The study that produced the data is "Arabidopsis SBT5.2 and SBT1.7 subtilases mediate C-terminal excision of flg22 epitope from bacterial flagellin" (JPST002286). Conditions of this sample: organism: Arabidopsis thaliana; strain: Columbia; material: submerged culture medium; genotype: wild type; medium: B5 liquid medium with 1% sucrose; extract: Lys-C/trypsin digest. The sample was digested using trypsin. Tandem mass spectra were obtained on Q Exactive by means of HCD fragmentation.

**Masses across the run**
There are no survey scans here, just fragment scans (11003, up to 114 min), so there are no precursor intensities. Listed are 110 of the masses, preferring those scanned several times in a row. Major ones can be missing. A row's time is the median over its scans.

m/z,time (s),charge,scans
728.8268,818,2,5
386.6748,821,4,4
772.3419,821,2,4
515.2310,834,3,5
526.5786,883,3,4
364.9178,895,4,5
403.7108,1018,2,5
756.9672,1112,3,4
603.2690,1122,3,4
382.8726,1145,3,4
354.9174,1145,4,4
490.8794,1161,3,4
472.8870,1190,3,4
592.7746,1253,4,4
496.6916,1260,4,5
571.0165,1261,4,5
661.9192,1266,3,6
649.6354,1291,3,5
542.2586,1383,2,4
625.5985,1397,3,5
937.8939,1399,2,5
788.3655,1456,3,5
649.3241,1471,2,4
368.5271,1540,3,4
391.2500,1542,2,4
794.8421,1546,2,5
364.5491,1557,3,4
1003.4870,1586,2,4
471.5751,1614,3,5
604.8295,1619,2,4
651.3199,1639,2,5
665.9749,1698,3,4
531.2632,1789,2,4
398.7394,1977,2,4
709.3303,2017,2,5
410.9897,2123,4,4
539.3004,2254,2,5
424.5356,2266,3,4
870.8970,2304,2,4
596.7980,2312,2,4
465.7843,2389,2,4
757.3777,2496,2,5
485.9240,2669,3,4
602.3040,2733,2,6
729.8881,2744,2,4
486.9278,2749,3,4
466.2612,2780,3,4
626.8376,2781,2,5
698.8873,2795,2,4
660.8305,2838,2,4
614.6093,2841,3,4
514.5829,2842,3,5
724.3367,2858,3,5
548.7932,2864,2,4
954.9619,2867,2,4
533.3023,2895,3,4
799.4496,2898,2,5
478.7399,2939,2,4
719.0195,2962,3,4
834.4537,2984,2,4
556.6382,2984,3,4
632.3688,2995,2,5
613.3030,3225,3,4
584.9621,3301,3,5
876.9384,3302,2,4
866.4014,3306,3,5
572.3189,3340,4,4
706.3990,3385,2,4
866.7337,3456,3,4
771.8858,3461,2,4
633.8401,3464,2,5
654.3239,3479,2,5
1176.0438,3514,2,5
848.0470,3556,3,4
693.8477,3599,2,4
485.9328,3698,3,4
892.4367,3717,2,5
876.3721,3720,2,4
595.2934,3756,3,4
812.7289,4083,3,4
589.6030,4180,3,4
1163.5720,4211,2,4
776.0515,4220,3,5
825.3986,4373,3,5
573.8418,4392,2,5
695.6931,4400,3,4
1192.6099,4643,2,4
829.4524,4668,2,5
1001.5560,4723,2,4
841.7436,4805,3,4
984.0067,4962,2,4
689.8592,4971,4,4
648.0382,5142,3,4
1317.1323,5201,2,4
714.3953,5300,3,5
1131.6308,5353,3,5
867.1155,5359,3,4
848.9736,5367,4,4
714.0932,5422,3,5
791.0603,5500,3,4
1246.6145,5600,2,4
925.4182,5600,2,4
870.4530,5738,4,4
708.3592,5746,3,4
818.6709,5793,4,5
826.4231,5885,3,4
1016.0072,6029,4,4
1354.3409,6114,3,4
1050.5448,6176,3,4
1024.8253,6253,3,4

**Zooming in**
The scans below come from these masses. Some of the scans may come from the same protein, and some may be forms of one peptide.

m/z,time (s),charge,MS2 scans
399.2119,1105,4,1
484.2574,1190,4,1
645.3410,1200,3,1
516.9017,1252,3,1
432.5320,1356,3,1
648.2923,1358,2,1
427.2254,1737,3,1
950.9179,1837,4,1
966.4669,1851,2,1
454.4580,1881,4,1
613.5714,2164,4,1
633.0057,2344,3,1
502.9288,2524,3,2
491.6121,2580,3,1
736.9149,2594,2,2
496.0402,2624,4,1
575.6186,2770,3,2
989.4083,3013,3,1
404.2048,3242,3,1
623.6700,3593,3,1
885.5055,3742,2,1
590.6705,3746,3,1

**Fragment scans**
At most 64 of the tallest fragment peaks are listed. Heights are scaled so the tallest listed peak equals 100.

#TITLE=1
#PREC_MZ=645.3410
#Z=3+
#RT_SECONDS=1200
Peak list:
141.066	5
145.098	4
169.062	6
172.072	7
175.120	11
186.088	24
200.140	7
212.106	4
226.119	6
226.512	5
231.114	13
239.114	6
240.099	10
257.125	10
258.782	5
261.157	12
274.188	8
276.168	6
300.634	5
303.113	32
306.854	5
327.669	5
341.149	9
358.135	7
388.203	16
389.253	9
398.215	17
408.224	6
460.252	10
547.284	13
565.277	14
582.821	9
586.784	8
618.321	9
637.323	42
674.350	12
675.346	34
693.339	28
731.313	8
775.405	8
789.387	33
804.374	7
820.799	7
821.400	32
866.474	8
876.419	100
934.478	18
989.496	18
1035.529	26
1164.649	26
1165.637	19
Explained peaks: b2-NH3+ at 169.06 | b2+ at 186.09 | b3-H2O+ at 239.11 | b3-NH3+ at 240.10 | b3+ at 257.13 | y2+ at 261.16 | y3+ at 398.22 | y10++ at 582.82 | y10+ at 1164.65
Best match: ANANGDVKPQETLVVHNK (confidence 0.90)
Probably co-isolated: MGNISNGASGEVR/2 at m/z 646.30, with y1+ at 175.12 | y2+ at 274.19 | b3+ at 303.11 | y4+ at 460.25 | y5+ at 547.28 | y6+ at 618.32 | y7+ at 675.35 | y8+ at 789.39 | y9+ at 876.42

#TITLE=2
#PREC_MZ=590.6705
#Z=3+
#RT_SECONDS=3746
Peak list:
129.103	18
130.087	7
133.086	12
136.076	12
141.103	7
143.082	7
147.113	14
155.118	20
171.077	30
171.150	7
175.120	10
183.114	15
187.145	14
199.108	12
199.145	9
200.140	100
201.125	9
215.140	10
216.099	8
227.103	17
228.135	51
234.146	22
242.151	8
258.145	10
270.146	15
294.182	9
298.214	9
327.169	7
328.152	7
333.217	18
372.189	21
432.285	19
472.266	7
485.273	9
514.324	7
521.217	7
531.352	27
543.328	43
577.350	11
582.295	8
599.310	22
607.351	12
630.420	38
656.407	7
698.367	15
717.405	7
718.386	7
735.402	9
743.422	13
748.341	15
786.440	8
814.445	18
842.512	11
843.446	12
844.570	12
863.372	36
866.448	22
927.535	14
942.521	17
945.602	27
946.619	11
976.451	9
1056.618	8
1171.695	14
Explained peaks: y1-H2O+ at 129.10 | y1-NH3+ at 130.09 | y1+ at 147.11 | internal VV-CO at 171.15 | internal IS-H2O at 183.11 | internal TL-CO at 187.15 | internal PE-CO at 199.11 | internal VV at 199.15 | a2+ at 200.14 | internal IS at 201.13 | internal TL at 215.14 | internal PE at 227.10 | b2+ at 228.14 | y2+ at 234.15 | internal ISG at 258.15 | internal VVV at 298.21 | internal PET at 328.15 | y3+ at 333.22 | b4+ at 372.19 | y4+ at 432.29 | b5+ at 485.27 | y5-NH3+ at 514.32 | y5+ at 531.35 | y11-H2O++ at 577.35 | b6-NH3+ at 582.30 | y6+ at 630.42 | y9+ at 945.60 | y11+ at 1171.70
Best match: NISGLNPETTLVVVVSK (confidence 0.99)

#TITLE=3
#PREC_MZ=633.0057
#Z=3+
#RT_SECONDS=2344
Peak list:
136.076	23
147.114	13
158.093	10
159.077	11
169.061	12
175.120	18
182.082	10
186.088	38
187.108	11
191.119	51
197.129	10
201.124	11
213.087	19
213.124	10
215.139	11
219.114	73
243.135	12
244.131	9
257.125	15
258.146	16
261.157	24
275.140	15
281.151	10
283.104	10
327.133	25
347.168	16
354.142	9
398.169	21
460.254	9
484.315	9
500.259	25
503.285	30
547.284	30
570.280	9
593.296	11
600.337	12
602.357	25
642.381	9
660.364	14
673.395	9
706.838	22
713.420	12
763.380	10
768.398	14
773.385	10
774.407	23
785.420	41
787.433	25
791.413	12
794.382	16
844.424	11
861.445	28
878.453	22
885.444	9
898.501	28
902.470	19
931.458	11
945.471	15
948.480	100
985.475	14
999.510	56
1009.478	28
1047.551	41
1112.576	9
Explained peaks: y1+ at 147.11 | a2+ at 158.09 | b2-NH3+ at 169.06 | b2+ at 186.09 | y2-NH3+ at 244.13 | b3+ at 257.13 | y2+ at 261.16 | internal PDN at 327.13 | b5-NH3+ at 398.17 | internal KLEI at 484.32 | y9++ at 500.26 | y4+ at 503.29 | b11-NH3++ at 547.28 | y5+ at 602.36 | y6+ at 673.40 | b8-NH3+ at 768.40 | b8+ at 785.42 | y7+ at 787.43 | y8-NH3+ at 885.44 | b9+ at 898.50 | y8+ at 902.47 | y9+ at 999.51
Best match: ANAGTKLEIPDNAVLENK (confidence 0.99)

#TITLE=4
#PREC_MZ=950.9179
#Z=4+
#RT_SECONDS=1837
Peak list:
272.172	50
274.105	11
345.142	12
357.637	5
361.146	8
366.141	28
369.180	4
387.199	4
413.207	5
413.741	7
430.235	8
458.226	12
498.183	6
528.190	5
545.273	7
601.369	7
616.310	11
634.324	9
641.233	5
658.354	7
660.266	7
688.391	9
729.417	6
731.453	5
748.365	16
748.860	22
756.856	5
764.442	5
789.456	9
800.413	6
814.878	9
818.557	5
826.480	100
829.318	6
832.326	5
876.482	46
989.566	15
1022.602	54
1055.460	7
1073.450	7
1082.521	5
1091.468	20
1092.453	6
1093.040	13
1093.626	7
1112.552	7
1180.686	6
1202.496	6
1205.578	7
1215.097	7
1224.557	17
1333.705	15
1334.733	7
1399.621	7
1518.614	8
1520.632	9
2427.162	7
Explained peaks: nothing assigned
Best match: unidentified

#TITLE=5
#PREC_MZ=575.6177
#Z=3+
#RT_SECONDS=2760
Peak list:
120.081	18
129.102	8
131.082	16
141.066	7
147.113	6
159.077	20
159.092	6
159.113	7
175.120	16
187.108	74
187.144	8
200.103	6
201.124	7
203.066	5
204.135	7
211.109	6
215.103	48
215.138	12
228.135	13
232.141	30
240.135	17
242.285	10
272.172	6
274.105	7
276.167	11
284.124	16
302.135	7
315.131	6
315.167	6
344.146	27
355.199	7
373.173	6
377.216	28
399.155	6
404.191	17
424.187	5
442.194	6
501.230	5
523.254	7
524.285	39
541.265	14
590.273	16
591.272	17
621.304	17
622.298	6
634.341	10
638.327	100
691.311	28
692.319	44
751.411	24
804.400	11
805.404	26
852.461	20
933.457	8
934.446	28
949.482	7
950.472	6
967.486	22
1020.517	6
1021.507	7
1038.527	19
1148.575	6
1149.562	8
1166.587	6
Explained peaks: Imm-F at 120.08 | a2+ at 131.08 | b2-H2O+ at 141.07 | b2+ at 159.08 | internal SV-CO at 159.11 | y1+ at 175.12 | internal SV at 187.11 | internal TL-CO at 187.14 | internal QA at 200.10 | internal TV at 201.12 | internal DS at 203.07 | internal TL at 215.14 | internal VQ at 228.14 | b3-H2O+ at 240.14 | y2+ at 276.17 | internal VDS-H2O at 284.12 | internal VDS at 302.14 | internal QAD at 315.13 | internal SVQ at 315.17 | b4+ at 373.17 | y3+ at 377.22 | b5-H2O+ at 442.19 | y4+ at 524.29 | b6-H2O+ at 541.27 | y5-NH3+ at 621.30 | y5+ at 638.33 | y6+ at 751.41 | y7+ at 852.46 | y8-H2O+ at 949.48 | y8+ at 967.49 | y9-H2O+ at 1020.52 | y9-NH3+ at 1021.51 | y9+ at 1038.53 | y10-H2O+ at 1148.58 | y10-NH3+ at 1149.56 | y10+ at 1166.59
Best match: GTVDSVQADTLNFTTR (confidence 0.99)
Probably co-isolated: DVEITWGDGR/2 at m/z 574.27, with b2+ at 215.10 | y2+ at 232.14 | b3+ at 344.15 | y4+ at 404.19 | y5+ at 590.27 | y7+ at 804.40

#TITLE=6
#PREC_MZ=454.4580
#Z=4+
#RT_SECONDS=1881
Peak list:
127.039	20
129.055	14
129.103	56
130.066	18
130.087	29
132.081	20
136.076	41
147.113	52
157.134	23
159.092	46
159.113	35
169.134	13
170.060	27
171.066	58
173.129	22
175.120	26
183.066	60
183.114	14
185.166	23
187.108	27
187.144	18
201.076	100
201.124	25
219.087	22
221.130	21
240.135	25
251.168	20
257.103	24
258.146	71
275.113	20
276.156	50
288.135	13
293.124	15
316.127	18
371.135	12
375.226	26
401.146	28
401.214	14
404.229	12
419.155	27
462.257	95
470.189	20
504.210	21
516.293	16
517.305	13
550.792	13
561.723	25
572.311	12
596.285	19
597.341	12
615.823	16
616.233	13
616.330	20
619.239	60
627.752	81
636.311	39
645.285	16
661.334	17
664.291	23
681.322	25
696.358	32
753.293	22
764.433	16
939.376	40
Explained peaks: y1-H2O+ at 129.10 | y1-NH3+ at 130.09 | y1+ at 147.11 | Imm-W at 159.09 | y2-H2O+ at 258.15 | y2+ at 276.16 | a2+ at 288.14 | b2+ at 316.13 | y3+ at 375.23 | y4+ at 462.26 | b7-NH3++ at 504.21 | b8-NH3++ at 561.72 | b9-NH3++ at 619.24 | b9++ at 627.75
Best match: WEWHRNDDDVSVEK (confidence 0.90)

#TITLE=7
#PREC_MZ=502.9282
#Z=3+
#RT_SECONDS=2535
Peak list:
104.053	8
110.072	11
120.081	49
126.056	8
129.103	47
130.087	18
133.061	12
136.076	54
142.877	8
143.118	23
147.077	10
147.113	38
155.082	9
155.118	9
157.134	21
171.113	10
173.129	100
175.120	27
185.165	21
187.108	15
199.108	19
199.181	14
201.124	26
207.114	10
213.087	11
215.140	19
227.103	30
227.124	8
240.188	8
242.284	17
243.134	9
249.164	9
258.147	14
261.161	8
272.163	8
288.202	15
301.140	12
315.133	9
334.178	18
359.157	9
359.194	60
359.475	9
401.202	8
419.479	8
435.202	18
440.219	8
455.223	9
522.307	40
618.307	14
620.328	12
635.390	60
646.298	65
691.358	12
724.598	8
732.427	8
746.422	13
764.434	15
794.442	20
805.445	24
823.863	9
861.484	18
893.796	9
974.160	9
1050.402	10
Explained peaks: Imm-F at 120.08 | Imm-Y at 136.08 | y1+ at 175.12 | b3+ at 435.20 | y4+ at 522.31 | a5+ at 618.31 | y5+ at 635.39 | b5+ at 646.30 | y6-H2O+ at 746.42 | y6+ at 764.43 | y7+ at 861.48
Best match: YRDPNPEISLFR (confidence 0.99)

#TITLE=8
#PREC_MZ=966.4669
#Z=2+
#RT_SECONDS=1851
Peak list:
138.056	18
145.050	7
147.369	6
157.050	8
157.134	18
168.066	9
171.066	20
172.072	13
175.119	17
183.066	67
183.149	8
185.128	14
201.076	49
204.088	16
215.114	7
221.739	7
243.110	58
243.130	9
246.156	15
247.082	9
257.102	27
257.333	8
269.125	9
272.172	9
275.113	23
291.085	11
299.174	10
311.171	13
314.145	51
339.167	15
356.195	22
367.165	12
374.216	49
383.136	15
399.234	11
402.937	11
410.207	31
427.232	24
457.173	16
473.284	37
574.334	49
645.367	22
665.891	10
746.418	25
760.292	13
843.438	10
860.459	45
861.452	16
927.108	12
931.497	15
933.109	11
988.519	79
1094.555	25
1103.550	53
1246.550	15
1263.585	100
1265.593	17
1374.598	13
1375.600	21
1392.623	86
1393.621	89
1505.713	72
Explained peaks: a2+ at 157.13 | internal NG at 172.07 | y1+ at 175.12 | b2+ at 185.13 | internal NGA at 243.11 | y2+ at 246.16 | b3+ at 299.17 | b4-NH3+ at 339.17 | b4+ at 356.20 | y3+ at 374.22 | a5+ at 399.23 | b5-NH3+ at 410.21 | b5+ at 427.23 | y4+ at 473.28 | y5+ at 574.33 | y6+ at 645.37 | y7+ at 746.42 | y8-NH3+ at 843.44 | y8+ at 860.46 | y9+ at 931.50 | y10+ at 988.52 | y11+ at 1103.55 | y12-NH3+ at 1246.55 | y12+ at 1263.59 | y13-H2O+ at 1374.60 | y13-NH3+ at 1375.60 | y13+ at 1392.62 | y13+ iso1 at 1393.62 | y14+ at 1505.71
Best match: AINGALEC[+57.0215]DGANTATVQAR (confidence 0.99)

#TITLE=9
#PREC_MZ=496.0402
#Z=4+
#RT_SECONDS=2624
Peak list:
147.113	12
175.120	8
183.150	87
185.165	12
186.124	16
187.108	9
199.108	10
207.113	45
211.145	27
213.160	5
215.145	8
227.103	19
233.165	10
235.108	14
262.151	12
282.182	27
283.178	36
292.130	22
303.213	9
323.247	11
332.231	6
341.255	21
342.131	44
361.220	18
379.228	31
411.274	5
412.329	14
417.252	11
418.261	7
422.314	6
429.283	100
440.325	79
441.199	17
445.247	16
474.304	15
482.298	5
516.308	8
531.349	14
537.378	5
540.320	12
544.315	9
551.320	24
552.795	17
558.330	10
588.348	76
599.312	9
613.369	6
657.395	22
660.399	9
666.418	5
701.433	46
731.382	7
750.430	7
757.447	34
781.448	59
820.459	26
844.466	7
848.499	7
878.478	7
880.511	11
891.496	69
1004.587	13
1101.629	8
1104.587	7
Explained peaks: y1+ at 147.11 | y4++ at 215.15 | internal PIA at 282.18 | internal PGK at 283.18 | b3-H2O+ at 323.25 | y3+ at 332.23 | b3+ at 341.26 | internal PED at 342.13 | y4-H2O+ at 411.27 | a4+ at 412.33 | b4-H2O+ at 422.31 | y4+ at 429.28 | b4+ at 440.33 | internal VPED at 441.20 | internal PIAY at 445.25 | b5+ at 537.38 | y5-H2O+ at 540.32 | internal PIAYV at 544.32 | y10++ at 551.32 | y5+ at 558.33 | y6+ at 657.40 | b6+ at 666.42 | b7+ at 781.45 | y7+ at 820.46 | b8+ at 880.51 | y8+ at 891.50 | y9+ at 1004.59 | y10+ at 1101.63
Best match: KLVVPEDVPIAYVEPGKK (confidence 0.99)

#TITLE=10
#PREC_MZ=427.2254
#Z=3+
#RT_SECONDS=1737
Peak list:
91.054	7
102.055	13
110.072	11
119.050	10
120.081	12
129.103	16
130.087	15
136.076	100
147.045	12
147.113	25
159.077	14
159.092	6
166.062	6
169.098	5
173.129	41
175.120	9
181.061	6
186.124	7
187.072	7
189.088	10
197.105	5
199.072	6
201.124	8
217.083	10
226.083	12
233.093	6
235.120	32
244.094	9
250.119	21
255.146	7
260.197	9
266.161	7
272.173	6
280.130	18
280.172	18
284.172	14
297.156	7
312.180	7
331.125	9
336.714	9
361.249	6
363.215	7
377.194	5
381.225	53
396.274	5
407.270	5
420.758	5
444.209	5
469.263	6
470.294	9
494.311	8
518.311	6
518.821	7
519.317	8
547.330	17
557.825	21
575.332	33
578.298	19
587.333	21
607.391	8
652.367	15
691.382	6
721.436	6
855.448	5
Explained peaks: a1+ at 102.06 | Imm-H at 110.07 | y1-H2O+ at 129.10 | y1-NH3+ at 130.09 | y1+ at 147.11 | b2-H2O+ at 226.08 | b2+ at 244.09 | y2-H2O+ at 266.16 | y2+ at 284.17 | internal SEN at 331.13 | y3-H2O+ at 363.22 | y3+ at 381.23 | internal SENL at 444.21 | y8++ at 469.26 | y4+ at 494.31 | y5+ at 607.39 | y6+ at 721.44
Best match: ENVSENLIPHK (confidence 0.99)

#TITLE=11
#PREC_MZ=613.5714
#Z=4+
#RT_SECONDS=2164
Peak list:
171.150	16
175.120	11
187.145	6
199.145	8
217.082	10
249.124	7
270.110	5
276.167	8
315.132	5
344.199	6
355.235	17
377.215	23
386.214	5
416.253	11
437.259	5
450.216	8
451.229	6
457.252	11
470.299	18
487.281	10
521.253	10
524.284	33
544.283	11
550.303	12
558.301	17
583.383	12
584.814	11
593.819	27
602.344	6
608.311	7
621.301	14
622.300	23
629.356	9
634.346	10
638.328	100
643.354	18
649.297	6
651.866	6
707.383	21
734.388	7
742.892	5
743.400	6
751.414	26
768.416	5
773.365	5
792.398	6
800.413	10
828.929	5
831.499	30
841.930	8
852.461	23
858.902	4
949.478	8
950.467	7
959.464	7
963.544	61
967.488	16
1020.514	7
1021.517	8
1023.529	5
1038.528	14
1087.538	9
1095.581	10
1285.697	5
Compared with scan 5, this peptide measures about 726.43 Da heavier. Shared peaks include scan 5's y2+, y3+, y4+, y5+, y6+, y7+, y8+ and y9+.
Explained peaks: a2+ at 171.15 | y1+ at 175.12 | b2+ at 199.15 | internal DT at 217.08 | internal FT at 249.12 | y2+ at 276.17 | internal QAD at 315.13 | y3+ at 377.22 | y4+ at 524.28 | b10++ at 550.30 | b11-H2O++ at 584.81 | b11++ at 593.82 | y5-NH3+ at 621.30 | b12-H2O++ at 634.35 | y5+ at 638.33 | b12++ at 643.35 | b13++ at 707.38 | y6-NH3+ at 734.39 | y6+ at 751.41 | b15++ at 800.41 | b16-H2O++ at 841.93 | y7+ at 852.46 | y8-H2O+ at 949.48 | y8-NH3+ at 950.47 | y8+ at 967.49 | y9-H2O+ at 1020.51 | y9-H2O+ iso1 at 1021.52 | y9+ at 1038.53 | b12+ at 1285.70
Best match: VVKPM[+15.9949]RGTVDSVQADTLNFTTR (confidence 0.99)

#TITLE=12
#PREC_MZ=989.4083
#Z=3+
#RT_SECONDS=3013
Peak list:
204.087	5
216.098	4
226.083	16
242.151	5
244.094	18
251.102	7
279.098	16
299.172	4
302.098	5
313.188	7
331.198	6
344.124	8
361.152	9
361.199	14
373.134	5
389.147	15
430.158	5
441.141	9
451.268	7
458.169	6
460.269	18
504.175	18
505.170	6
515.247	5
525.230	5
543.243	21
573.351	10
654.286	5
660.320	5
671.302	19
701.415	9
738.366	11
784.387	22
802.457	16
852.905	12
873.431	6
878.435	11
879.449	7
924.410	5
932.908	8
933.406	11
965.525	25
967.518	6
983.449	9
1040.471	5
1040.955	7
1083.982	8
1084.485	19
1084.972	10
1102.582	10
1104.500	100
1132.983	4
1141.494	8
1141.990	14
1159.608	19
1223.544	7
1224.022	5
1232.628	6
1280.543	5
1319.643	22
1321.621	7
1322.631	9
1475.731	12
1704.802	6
Explained peaks: a2+ at 216.10 | b2-H2O+ at 226.08 | internal QI at 242.15 | b2+ at 244.09 | internal YD-CO at 251.10 | internal YD at 279.10 | y2+ at 361.20 | b3-H2O+ at 389.15 | y3+ at 460.27 | b4-H2O+ at 504.18 | y4+ at 573.35 | y10++ at 660.32 | y5+ at 701.42 | y12++ at 738.37 | y6+ at 802.46 | y15++ at 852.91 | y16-NH3++ at 924.41 | y16++ at 932.91 | y16++ iso1 at 933.41 | y7+ at 965.53 | y17++ at 983.45 | y18++ at 1040.47 | y19++ at 1083.98 | y19++ iso1 at 1084.49 | y8+ at 1102.58 | y20-NH3++ at 1132.98 | y20++ at 1141.49 | y20++ iso1 at 1141.99 | y9+ at 1159.61 | y22++ at 1280.54 | y10+ at 1319.64 | y12+ at 1475.73 | y15+ at 1704.80
Best match: ENYDYDSNTC[+57.0215]GGDGVC[+57.0215]GHYTQIVWR (confidence 0.99)

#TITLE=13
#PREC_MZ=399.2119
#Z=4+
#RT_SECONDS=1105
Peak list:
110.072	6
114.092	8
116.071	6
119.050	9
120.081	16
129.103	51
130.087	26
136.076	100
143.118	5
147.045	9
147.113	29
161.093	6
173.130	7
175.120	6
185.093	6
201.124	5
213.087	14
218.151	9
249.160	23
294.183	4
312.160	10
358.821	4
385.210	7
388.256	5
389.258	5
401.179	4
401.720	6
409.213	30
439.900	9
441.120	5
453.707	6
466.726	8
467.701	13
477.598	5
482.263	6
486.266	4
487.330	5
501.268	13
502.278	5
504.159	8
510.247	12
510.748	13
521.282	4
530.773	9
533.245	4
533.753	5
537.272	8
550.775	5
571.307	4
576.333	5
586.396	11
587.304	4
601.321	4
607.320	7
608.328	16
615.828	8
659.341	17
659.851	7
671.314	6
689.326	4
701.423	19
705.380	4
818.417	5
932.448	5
Explained peaks: y1-H2O+ at 129.10 | y1-NH3+ at 130.09 | Imm-Y at 136.08 | y1+ at 147.11 | y2-NH3+ at 201.12 | y2+ at 218.15 | a2+ at 249.16 | internal DER at 401.18 | y7++ at 409.21 | y12+++ at 439.90 | y8++ at 466.73 | y13+++ at 477.60 | y9++ at 530.77 | y11-NH3++ at 607.32 | y11++ at 615.83 | y12++ at 659.34 | y8+ at 932.45
Best match: YLSGLKDERENAAK (confidence 0.99)

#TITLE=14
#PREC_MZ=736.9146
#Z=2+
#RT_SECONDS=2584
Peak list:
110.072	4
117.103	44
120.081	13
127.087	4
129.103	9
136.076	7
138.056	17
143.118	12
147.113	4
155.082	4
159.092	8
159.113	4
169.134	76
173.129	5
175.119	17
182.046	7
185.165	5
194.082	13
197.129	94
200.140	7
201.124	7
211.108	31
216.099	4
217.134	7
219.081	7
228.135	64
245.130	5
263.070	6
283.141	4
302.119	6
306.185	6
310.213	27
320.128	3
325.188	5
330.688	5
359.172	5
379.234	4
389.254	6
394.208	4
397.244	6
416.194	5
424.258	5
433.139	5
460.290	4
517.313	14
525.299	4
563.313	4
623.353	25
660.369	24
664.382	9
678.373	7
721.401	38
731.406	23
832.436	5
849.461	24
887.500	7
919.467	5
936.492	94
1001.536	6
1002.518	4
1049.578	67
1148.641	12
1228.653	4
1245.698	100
Explained peaks: Imm-F at 120.08 | internal PV-CO at 169.13 | internal IS-CO at 173.13 | y1+ at 175.12 | internal PV at 197.13 | a2+ at 200.14 | internal IS at 201.12 | b2-NH3+ at 211.11 | internal SQ at 216.10 | b2+ at 228.14 | internal PVI at 310.21 | b3+ at 325.19 | y3+ at 389.25 | internal PVIS at 397.24 | b4+ at 424.26 | y4+ at 460.29 | y5+ at 517.31 | y12++ at 623.35 | y6+ at 664.38 | y13-H2O++ at 678.37 | y7+ at 721.40 | y8-NH3+ at 832.44 | y8+ at 849.46 | y9-NH3+ at 919.47 | y9+ at 936.49 | y10+ at 1049.58 | y11+ at 1148.64 | y12+ at 1245.70
Best match: VQPVISQGFGATIR (confidence 0.99)

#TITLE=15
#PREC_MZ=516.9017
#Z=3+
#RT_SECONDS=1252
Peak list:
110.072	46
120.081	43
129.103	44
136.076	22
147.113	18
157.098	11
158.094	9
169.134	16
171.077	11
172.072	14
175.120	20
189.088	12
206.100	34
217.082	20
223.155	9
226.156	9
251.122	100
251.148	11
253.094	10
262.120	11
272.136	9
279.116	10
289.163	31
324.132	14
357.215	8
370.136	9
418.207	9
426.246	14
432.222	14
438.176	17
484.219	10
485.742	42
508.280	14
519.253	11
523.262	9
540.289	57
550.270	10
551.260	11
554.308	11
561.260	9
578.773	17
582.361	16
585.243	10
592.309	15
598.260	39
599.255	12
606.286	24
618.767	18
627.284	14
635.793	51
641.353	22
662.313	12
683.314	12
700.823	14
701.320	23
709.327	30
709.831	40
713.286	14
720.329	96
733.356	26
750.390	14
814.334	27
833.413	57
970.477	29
Explained peaks: Imm-H at 110.07 | Imm-F at 120.08 | y1-NH3+ at 158.09 | internal ST-H2O at 171.08 | internal NG at 172.07 | y1+ at 175.12 | internal ST at 189.09 | a2+ at 251.12 | internal FN at 262.12 | y2-NH3+ at 272.14 | b2+ at 279.12 | y2+ at 289.16 | internal GEH at 324.13 | y3+ at 418.21 | internal NGEH at 438.18 | y8++ at 485.74 | y4+ at 519.25 | y10++ at 578.77 | y5+ at 606.29 | y11-NH3++ at 627.28 | y11++ at 635.79 | y12-NH3++ at 700.82 | y12-NH3++ iso1 at 701.32 | y12++ at 709.33 | y12++ iso1 at 709.83 | y6+ at 720.33 | y7+ at 833.41 | y8+ at 970.48
Best match: MFNGEHINSTENR (confidence 0.99)

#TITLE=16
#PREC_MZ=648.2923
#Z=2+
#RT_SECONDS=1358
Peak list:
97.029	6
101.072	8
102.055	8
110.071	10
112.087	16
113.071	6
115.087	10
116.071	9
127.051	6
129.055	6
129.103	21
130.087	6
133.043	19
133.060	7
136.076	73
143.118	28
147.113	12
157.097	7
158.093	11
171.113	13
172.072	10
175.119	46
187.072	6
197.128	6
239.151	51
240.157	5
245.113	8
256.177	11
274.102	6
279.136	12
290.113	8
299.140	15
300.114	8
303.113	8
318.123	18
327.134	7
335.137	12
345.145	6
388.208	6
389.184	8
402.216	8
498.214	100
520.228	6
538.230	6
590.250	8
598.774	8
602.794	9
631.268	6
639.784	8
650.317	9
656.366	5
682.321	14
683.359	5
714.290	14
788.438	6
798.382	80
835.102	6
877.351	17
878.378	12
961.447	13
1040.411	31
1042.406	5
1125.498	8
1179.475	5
Explained peaks: Imm-R-NH3 at 112.09 | Imm-C(cam) at 133.04 | Imm-Y at 136.08 | y1-NH3+ at 158.09 | y1+ at 175.12 | b2-NH3+ at 239.15 | b2+ at 256.18 | internal YY-CO at 299.14 | y2-NH3+ at 318.12 | internal YY at 327.13 | b3-NH3+ at 402.22 | y3+ at 498.21 | y8-NH3++ at 590.25 | prec-NH3++ at 639.78 | b5+ at 683.36 | y5+ at 714.29 | b6+ at 798.38 | y6+ at 877.35 | b7+ at 961.45 | y7+ at 1040.41
Best match: VRYYTDYC[+57.0215]R (confidence 0.90)

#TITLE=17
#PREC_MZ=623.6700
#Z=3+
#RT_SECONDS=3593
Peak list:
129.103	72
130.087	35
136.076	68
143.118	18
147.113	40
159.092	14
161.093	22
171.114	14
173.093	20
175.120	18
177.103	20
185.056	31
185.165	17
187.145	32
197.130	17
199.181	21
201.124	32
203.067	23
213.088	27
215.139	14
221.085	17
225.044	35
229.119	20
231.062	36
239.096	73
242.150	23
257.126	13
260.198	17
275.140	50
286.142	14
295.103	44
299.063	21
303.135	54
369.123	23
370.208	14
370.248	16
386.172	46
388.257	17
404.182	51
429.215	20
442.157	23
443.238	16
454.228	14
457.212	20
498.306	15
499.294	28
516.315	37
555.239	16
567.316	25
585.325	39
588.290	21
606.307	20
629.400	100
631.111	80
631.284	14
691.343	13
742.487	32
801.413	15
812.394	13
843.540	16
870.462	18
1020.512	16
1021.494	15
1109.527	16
Explained peaks: y1-H2O+ at 129.10 | y1-NH3+ at 130.09 | y1+ at 147.11 | a2+ at 203.07 | b2+ at 231.06 | y2+ at 260.20 | internal LQQ at 370.21 | y3-H2O+ at 370.25 | y3+ at 388.26 | internal PNDD at 442.16 | b4-H2O+ at 454.23 | y4-H2O+ at 498.31 | y4-NH3+ at 499.29 | y4+ at 516.32 | b5-H2O+ at 567.32 | b5+ at 585.33 | y5+ at 629.40 | y6+ at 742.49 | y7+ at 843.54
Best match: DDLKLPNDDTLLQQIK (confidence 0.99)

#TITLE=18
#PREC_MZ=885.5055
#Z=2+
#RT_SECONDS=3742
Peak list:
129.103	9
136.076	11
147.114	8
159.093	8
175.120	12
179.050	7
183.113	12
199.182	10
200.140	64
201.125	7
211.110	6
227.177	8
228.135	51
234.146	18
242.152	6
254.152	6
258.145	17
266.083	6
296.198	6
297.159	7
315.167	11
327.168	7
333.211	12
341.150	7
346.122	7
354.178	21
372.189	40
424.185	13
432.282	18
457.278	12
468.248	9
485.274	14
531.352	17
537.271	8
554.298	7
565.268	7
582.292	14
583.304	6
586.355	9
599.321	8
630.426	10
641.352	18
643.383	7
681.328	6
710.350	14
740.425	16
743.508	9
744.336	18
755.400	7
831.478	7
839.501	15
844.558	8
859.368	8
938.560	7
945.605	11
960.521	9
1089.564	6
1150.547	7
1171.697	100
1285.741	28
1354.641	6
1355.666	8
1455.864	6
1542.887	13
Same neutral mass as scan 2, at another charge and at about the same time. The peaks in common include scan 2's y1+, y2+, y3+, y4+, y5+, y6+, y9+ and y11+.
Explained peaks: y1-H2O+ at 129.10 | y1+ at 147.11 | internal IS-H2O at 183.11 | a2+ at 200.14 | internal IS at 201.13 | b2-NH3+ at 211.11 | b2+ at 228.14 | y2+ at 234.15 | internal ISG at 258.15 | b3-H2O+ at 297.16 | b3+ at 315.17 | y3+ at 333.21 | internal NPE at 341.15 | b4-H2O+ at 354.18 | b4+ at 372.19 | y4+ at 432.28 | a5+ at 457.28 | b5-NH3+ at 468.25 | b5+ at 485.27 | y5+ at 531.35 | b6-NH3+ at 582.29 | y11++ at 586.36 | b6+ at 599.32 | y6+ at 630.43 | internal PETTLV at 641.35 | y12++ at 643.38 | y7+ at 743.51 | y8+ at 844.56 | y9+ at 945.61 | y11+ at 1171.70 | y12+ at 1285.74 | y14+ at 1455.86 | y15+ at 1542.89
Best match: NISGLNPETTLVVVVSK (confidence 0.99)

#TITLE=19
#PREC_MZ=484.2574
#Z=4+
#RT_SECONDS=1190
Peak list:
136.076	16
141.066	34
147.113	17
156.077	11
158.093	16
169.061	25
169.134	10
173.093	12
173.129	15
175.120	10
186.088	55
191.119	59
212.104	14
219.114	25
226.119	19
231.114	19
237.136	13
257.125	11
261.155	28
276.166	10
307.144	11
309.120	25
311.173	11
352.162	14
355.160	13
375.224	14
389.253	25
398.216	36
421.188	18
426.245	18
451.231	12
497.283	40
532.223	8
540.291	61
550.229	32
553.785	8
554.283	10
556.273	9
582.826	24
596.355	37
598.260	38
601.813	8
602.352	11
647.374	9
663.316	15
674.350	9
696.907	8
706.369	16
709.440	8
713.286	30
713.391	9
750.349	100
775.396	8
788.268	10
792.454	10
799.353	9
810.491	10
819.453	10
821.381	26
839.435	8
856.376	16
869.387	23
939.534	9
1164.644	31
The same neutral mass as scan 1, in a different charge state and at about the same time. Recurring here: scan 1's b2+, b3+, y2+, y3+, y10+ and y10++.
Explained peaks: y1+ at 147.11 | a2+ at 158.09 | b2-NH3+ at 169.06 | b2+ at 186.09 | b3+ at 257.13 | y2+ at 261.16 | internal PQE at 355.16 | y3+ at 398.22 | y4+ at 497.28 | y10++ at 582.83 | y5+ at 596.36 | y6+ at 709.44 | y7+ at 810.49 | y15++ at 839.44 | y8+ at 939.53 | y10+ at 1164.64
Best match: ANANGDVKPQETLVVHNK (confidence 0.99)

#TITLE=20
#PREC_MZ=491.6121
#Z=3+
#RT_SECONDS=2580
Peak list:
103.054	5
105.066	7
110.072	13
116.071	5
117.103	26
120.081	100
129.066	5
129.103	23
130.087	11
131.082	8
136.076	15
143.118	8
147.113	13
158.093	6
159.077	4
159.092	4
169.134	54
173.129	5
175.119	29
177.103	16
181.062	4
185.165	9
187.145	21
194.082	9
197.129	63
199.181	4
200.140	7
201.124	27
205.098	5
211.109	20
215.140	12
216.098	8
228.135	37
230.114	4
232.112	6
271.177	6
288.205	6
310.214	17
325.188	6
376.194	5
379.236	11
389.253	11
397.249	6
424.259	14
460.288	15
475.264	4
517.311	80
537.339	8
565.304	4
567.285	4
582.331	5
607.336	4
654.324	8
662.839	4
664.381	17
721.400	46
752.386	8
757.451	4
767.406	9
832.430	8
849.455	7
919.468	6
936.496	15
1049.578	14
Same neutral mass as scan 14, at another charge and at about the same time. The peaks in common include that scan's y3+, y4+, y5+, y6+, y7+, y8+, y9+ and y10+.
Explained peaks: Imm-F at 120.08 | internal GA at 129.07 | y1-NH3+ at 158.09 | internal PV-CO at 169.13 | internal IS-CO at 173.13 | y1+ at 175.12 | internal GF-CO at 177.10 | internal TI-CO at 187.15 | internal PV at 197.13 | a2+ at 200.14 | internal IS at 201.12 | internal GF at 205.10 | b2-NH3+ at 211.11 | internal TI at 215.14 | internal SQ at 216.10 | b2+ at 228.14 | internal GAT at 230.11 | y2-NH3+ at 271.18 | y2+ at 288.21 | internal PVI at 310.21 | b3+ at 325.19 | y3+ at 389.25 | internal PVIS at 397.25 | b4+ at 424.26 | y4+ at 460.29 | y5+ at 517.31 | b5+ at 537.34 | internal PVISQG at 582.33 | y6+ at 664.38 | y7+ at 721.40 | y8-NH3+ at 832.43 | y8+ at 849.46 | y9-NH3+ at 919.47 | y9+ at 936.50 | y10+ at 1049.58
Best match: VQPVISQGFGATIR (confidence 0.99)

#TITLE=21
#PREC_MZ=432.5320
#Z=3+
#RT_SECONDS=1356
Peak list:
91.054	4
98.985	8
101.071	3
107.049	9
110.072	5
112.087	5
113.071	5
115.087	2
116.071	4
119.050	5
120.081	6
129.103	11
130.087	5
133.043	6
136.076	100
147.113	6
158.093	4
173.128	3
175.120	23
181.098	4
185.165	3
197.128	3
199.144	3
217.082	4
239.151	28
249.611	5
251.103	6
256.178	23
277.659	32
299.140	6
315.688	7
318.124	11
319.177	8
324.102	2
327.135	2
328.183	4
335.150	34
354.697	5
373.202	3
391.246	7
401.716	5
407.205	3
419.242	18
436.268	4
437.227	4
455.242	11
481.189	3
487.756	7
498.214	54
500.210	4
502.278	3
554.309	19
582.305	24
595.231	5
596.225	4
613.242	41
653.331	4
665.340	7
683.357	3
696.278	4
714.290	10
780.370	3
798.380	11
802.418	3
Same neutral mass as scan 16, at another charge and at about the same time. Recurring here: scan 16's b2+, b5+, b6+, y1+, y3+ and y5+.
Explained peaks: Imm-R-NH3 at 112.09 | b2-NH3++ at 120.08 | Imm-C(cam) at 133.04 | Imm-Y at 136.08 | y1-NH3+ at 158.09 | y1+ at 175.12 | internal TD at 217.08 | b2-NH3+ at 239.15 | y3++ at 249.61 | b2+ at 256.18 | internal YY-CO at 299.14 | y2-NH3+ at 318.12 | internal YC[+57.0215] at 324.10 | internal YY at 327.14 | y2+ at 335.15 | a3+ at 391.25 | b3+ at 419.24 | y3-NH3+ at 481.19 | y3+ at 498.21 | a4+ at 554.31 | b4+ at 582.31 | y4-H2O+ at 595.23 | y4+ at 613.24 | b5-H2O+ at 665.34 | b5+ at 683.36 | y5-H2O+ at 696.28 | y5+ at 714.29 | b6-H2O+ at 780.37 | b6+ at 798.38
Best match: VRYYTDYC[+57.0215]R (confidence 0.99)

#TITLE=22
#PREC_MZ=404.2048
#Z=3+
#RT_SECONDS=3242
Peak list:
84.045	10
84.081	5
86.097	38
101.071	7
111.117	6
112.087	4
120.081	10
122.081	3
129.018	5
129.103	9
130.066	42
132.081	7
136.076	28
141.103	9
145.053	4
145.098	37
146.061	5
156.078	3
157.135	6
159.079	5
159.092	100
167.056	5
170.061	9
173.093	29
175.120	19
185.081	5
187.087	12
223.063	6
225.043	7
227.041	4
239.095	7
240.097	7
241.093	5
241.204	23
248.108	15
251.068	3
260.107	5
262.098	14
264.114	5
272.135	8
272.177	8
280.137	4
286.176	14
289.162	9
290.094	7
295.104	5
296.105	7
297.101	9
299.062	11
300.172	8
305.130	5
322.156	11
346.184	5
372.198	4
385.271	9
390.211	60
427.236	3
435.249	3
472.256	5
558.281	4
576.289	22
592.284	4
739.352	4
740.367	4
Explained peaks: Imm-L/I at 86.10 | Imm-R-NH3 at 112.09 | Imm-Y at 136.08 | a2+ at 145.10 | Imm-W at 159.09 | b2+ at 173.09 | y1+ at 175.12 | y2-NH3+ at 272.14 | internal LW-CO at 272.18 | y4-NH3++ at 280.14 | b3+ at 286.18 | y2+ at 289.16 | internal LW at 300.17 | y3-H2O+ at 372.20 | y3+ at 390.21 | b4+ at 472.26 | y4-H2O+ at 558.28 | y4+ at 576.29 | y5+ at 739.35
Best match: TALWYWTNR (confidence 0.99)

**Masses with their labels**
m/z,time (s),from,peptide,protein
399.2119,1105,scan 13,YLSGLKDERENAAK,PGD1 (or a close relative)
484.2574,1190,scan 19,ANANGDVKPQETLVVHNK,Pathogenesis-related protein 1 (A0A178VRT6)
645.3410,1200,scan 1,ANANGDVKPQETLVVHNK,Pathogenesis-related protein 1 (A0A178VRT6)
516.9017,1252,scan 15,MFNGEHINSTENR,PGIC
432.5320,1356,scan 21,VRYYTDYC[+57.0215]R,EP3
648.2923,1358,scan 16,VRYYTDYC[+57.0215]R,EP3
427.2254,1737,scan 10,ENVSENLIPHK,PGIC
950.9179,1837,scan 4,unlabelled,-
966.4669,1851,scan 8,AINGALEC[+57.0215]DGANTATVQAR,EP3
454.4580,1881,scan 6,WEWHRNDDDVSVEK,PAP20
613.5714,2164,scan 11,VVKPM[+15.9949]RGTVDSVQADTLNFTTR,Rhs family protein (Q87Z29)
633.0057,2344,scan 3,ANAGTKLEIPDNAVLENK,UGP1
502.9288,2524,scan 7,YRDPNPEISLFR,PAP20
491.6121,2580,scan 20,VQPVISQGFGATIR,EP3
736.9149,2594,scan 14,VQPVISQGFGATIR,EP3
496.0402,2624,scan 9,KLVVPEDVPIAYVEPGKK,Rhs family protein (Q87Z29)
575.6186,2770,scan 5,GTVDSVQADTLNFTTR,Rhs family protein (Q87Z29)
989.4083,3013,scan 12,ENYDYDSNTC[+57.0215]GGDGVC[+57.0215]GHYTQIVWR,Pathogenesis-related protein 1 (A0A178VRT6)
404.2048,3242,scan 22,TALWYWTNR,EP3
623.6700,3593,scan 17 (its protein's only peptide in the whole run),DDLKLPNDDTLLQQIK,ELF5A-1 (rests on one peptide)
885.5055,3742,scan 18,NISGLNPETTLVVVVSK,PGIC
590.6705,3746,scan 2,NISGLNPETTLVVVVSK,PGIC

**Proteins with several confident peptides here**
- Scans 1, 12 and 19: 2 peptides of Pathogenesis-related protein 1 (At2g19990, A0A178VRT6, Arabidopsis thaliana). These scans cover residues 34-51 and 116-140 of its 176 residues.
- Scans 2, 10, 15 and 18: 3 peptides of Glucose-6-phosphate isomerase, cytosolic (PGIC, P34795, Arabidopsis thaliana). These scans cover residues 82-94, 198-214 and 454-464 of its 560 residues.
- Scans 5, 9 and 11: 3 peptides of Rhs family protein (PSPTO_3602, Q87Z29, Pseudomonas syringae). These scans cover residues 27-48 and 150-167 of its 201 residues.
- Scans 6 and 7: 2 peptides of Probable purple acid phosphatase 20 (PAP20, Q9LXI7, Arabidopsis thaliana). These scans cover residues 368-379 and 398-411 of its 427 residues.
- Scans 8, 14, 16, 20, 21 and 22: 4 peptides of Endochitinase EP3 (EP3, Q9M2U5, Arabidopsis thaliana). These scans cover residues 211-261 of its 273 residues.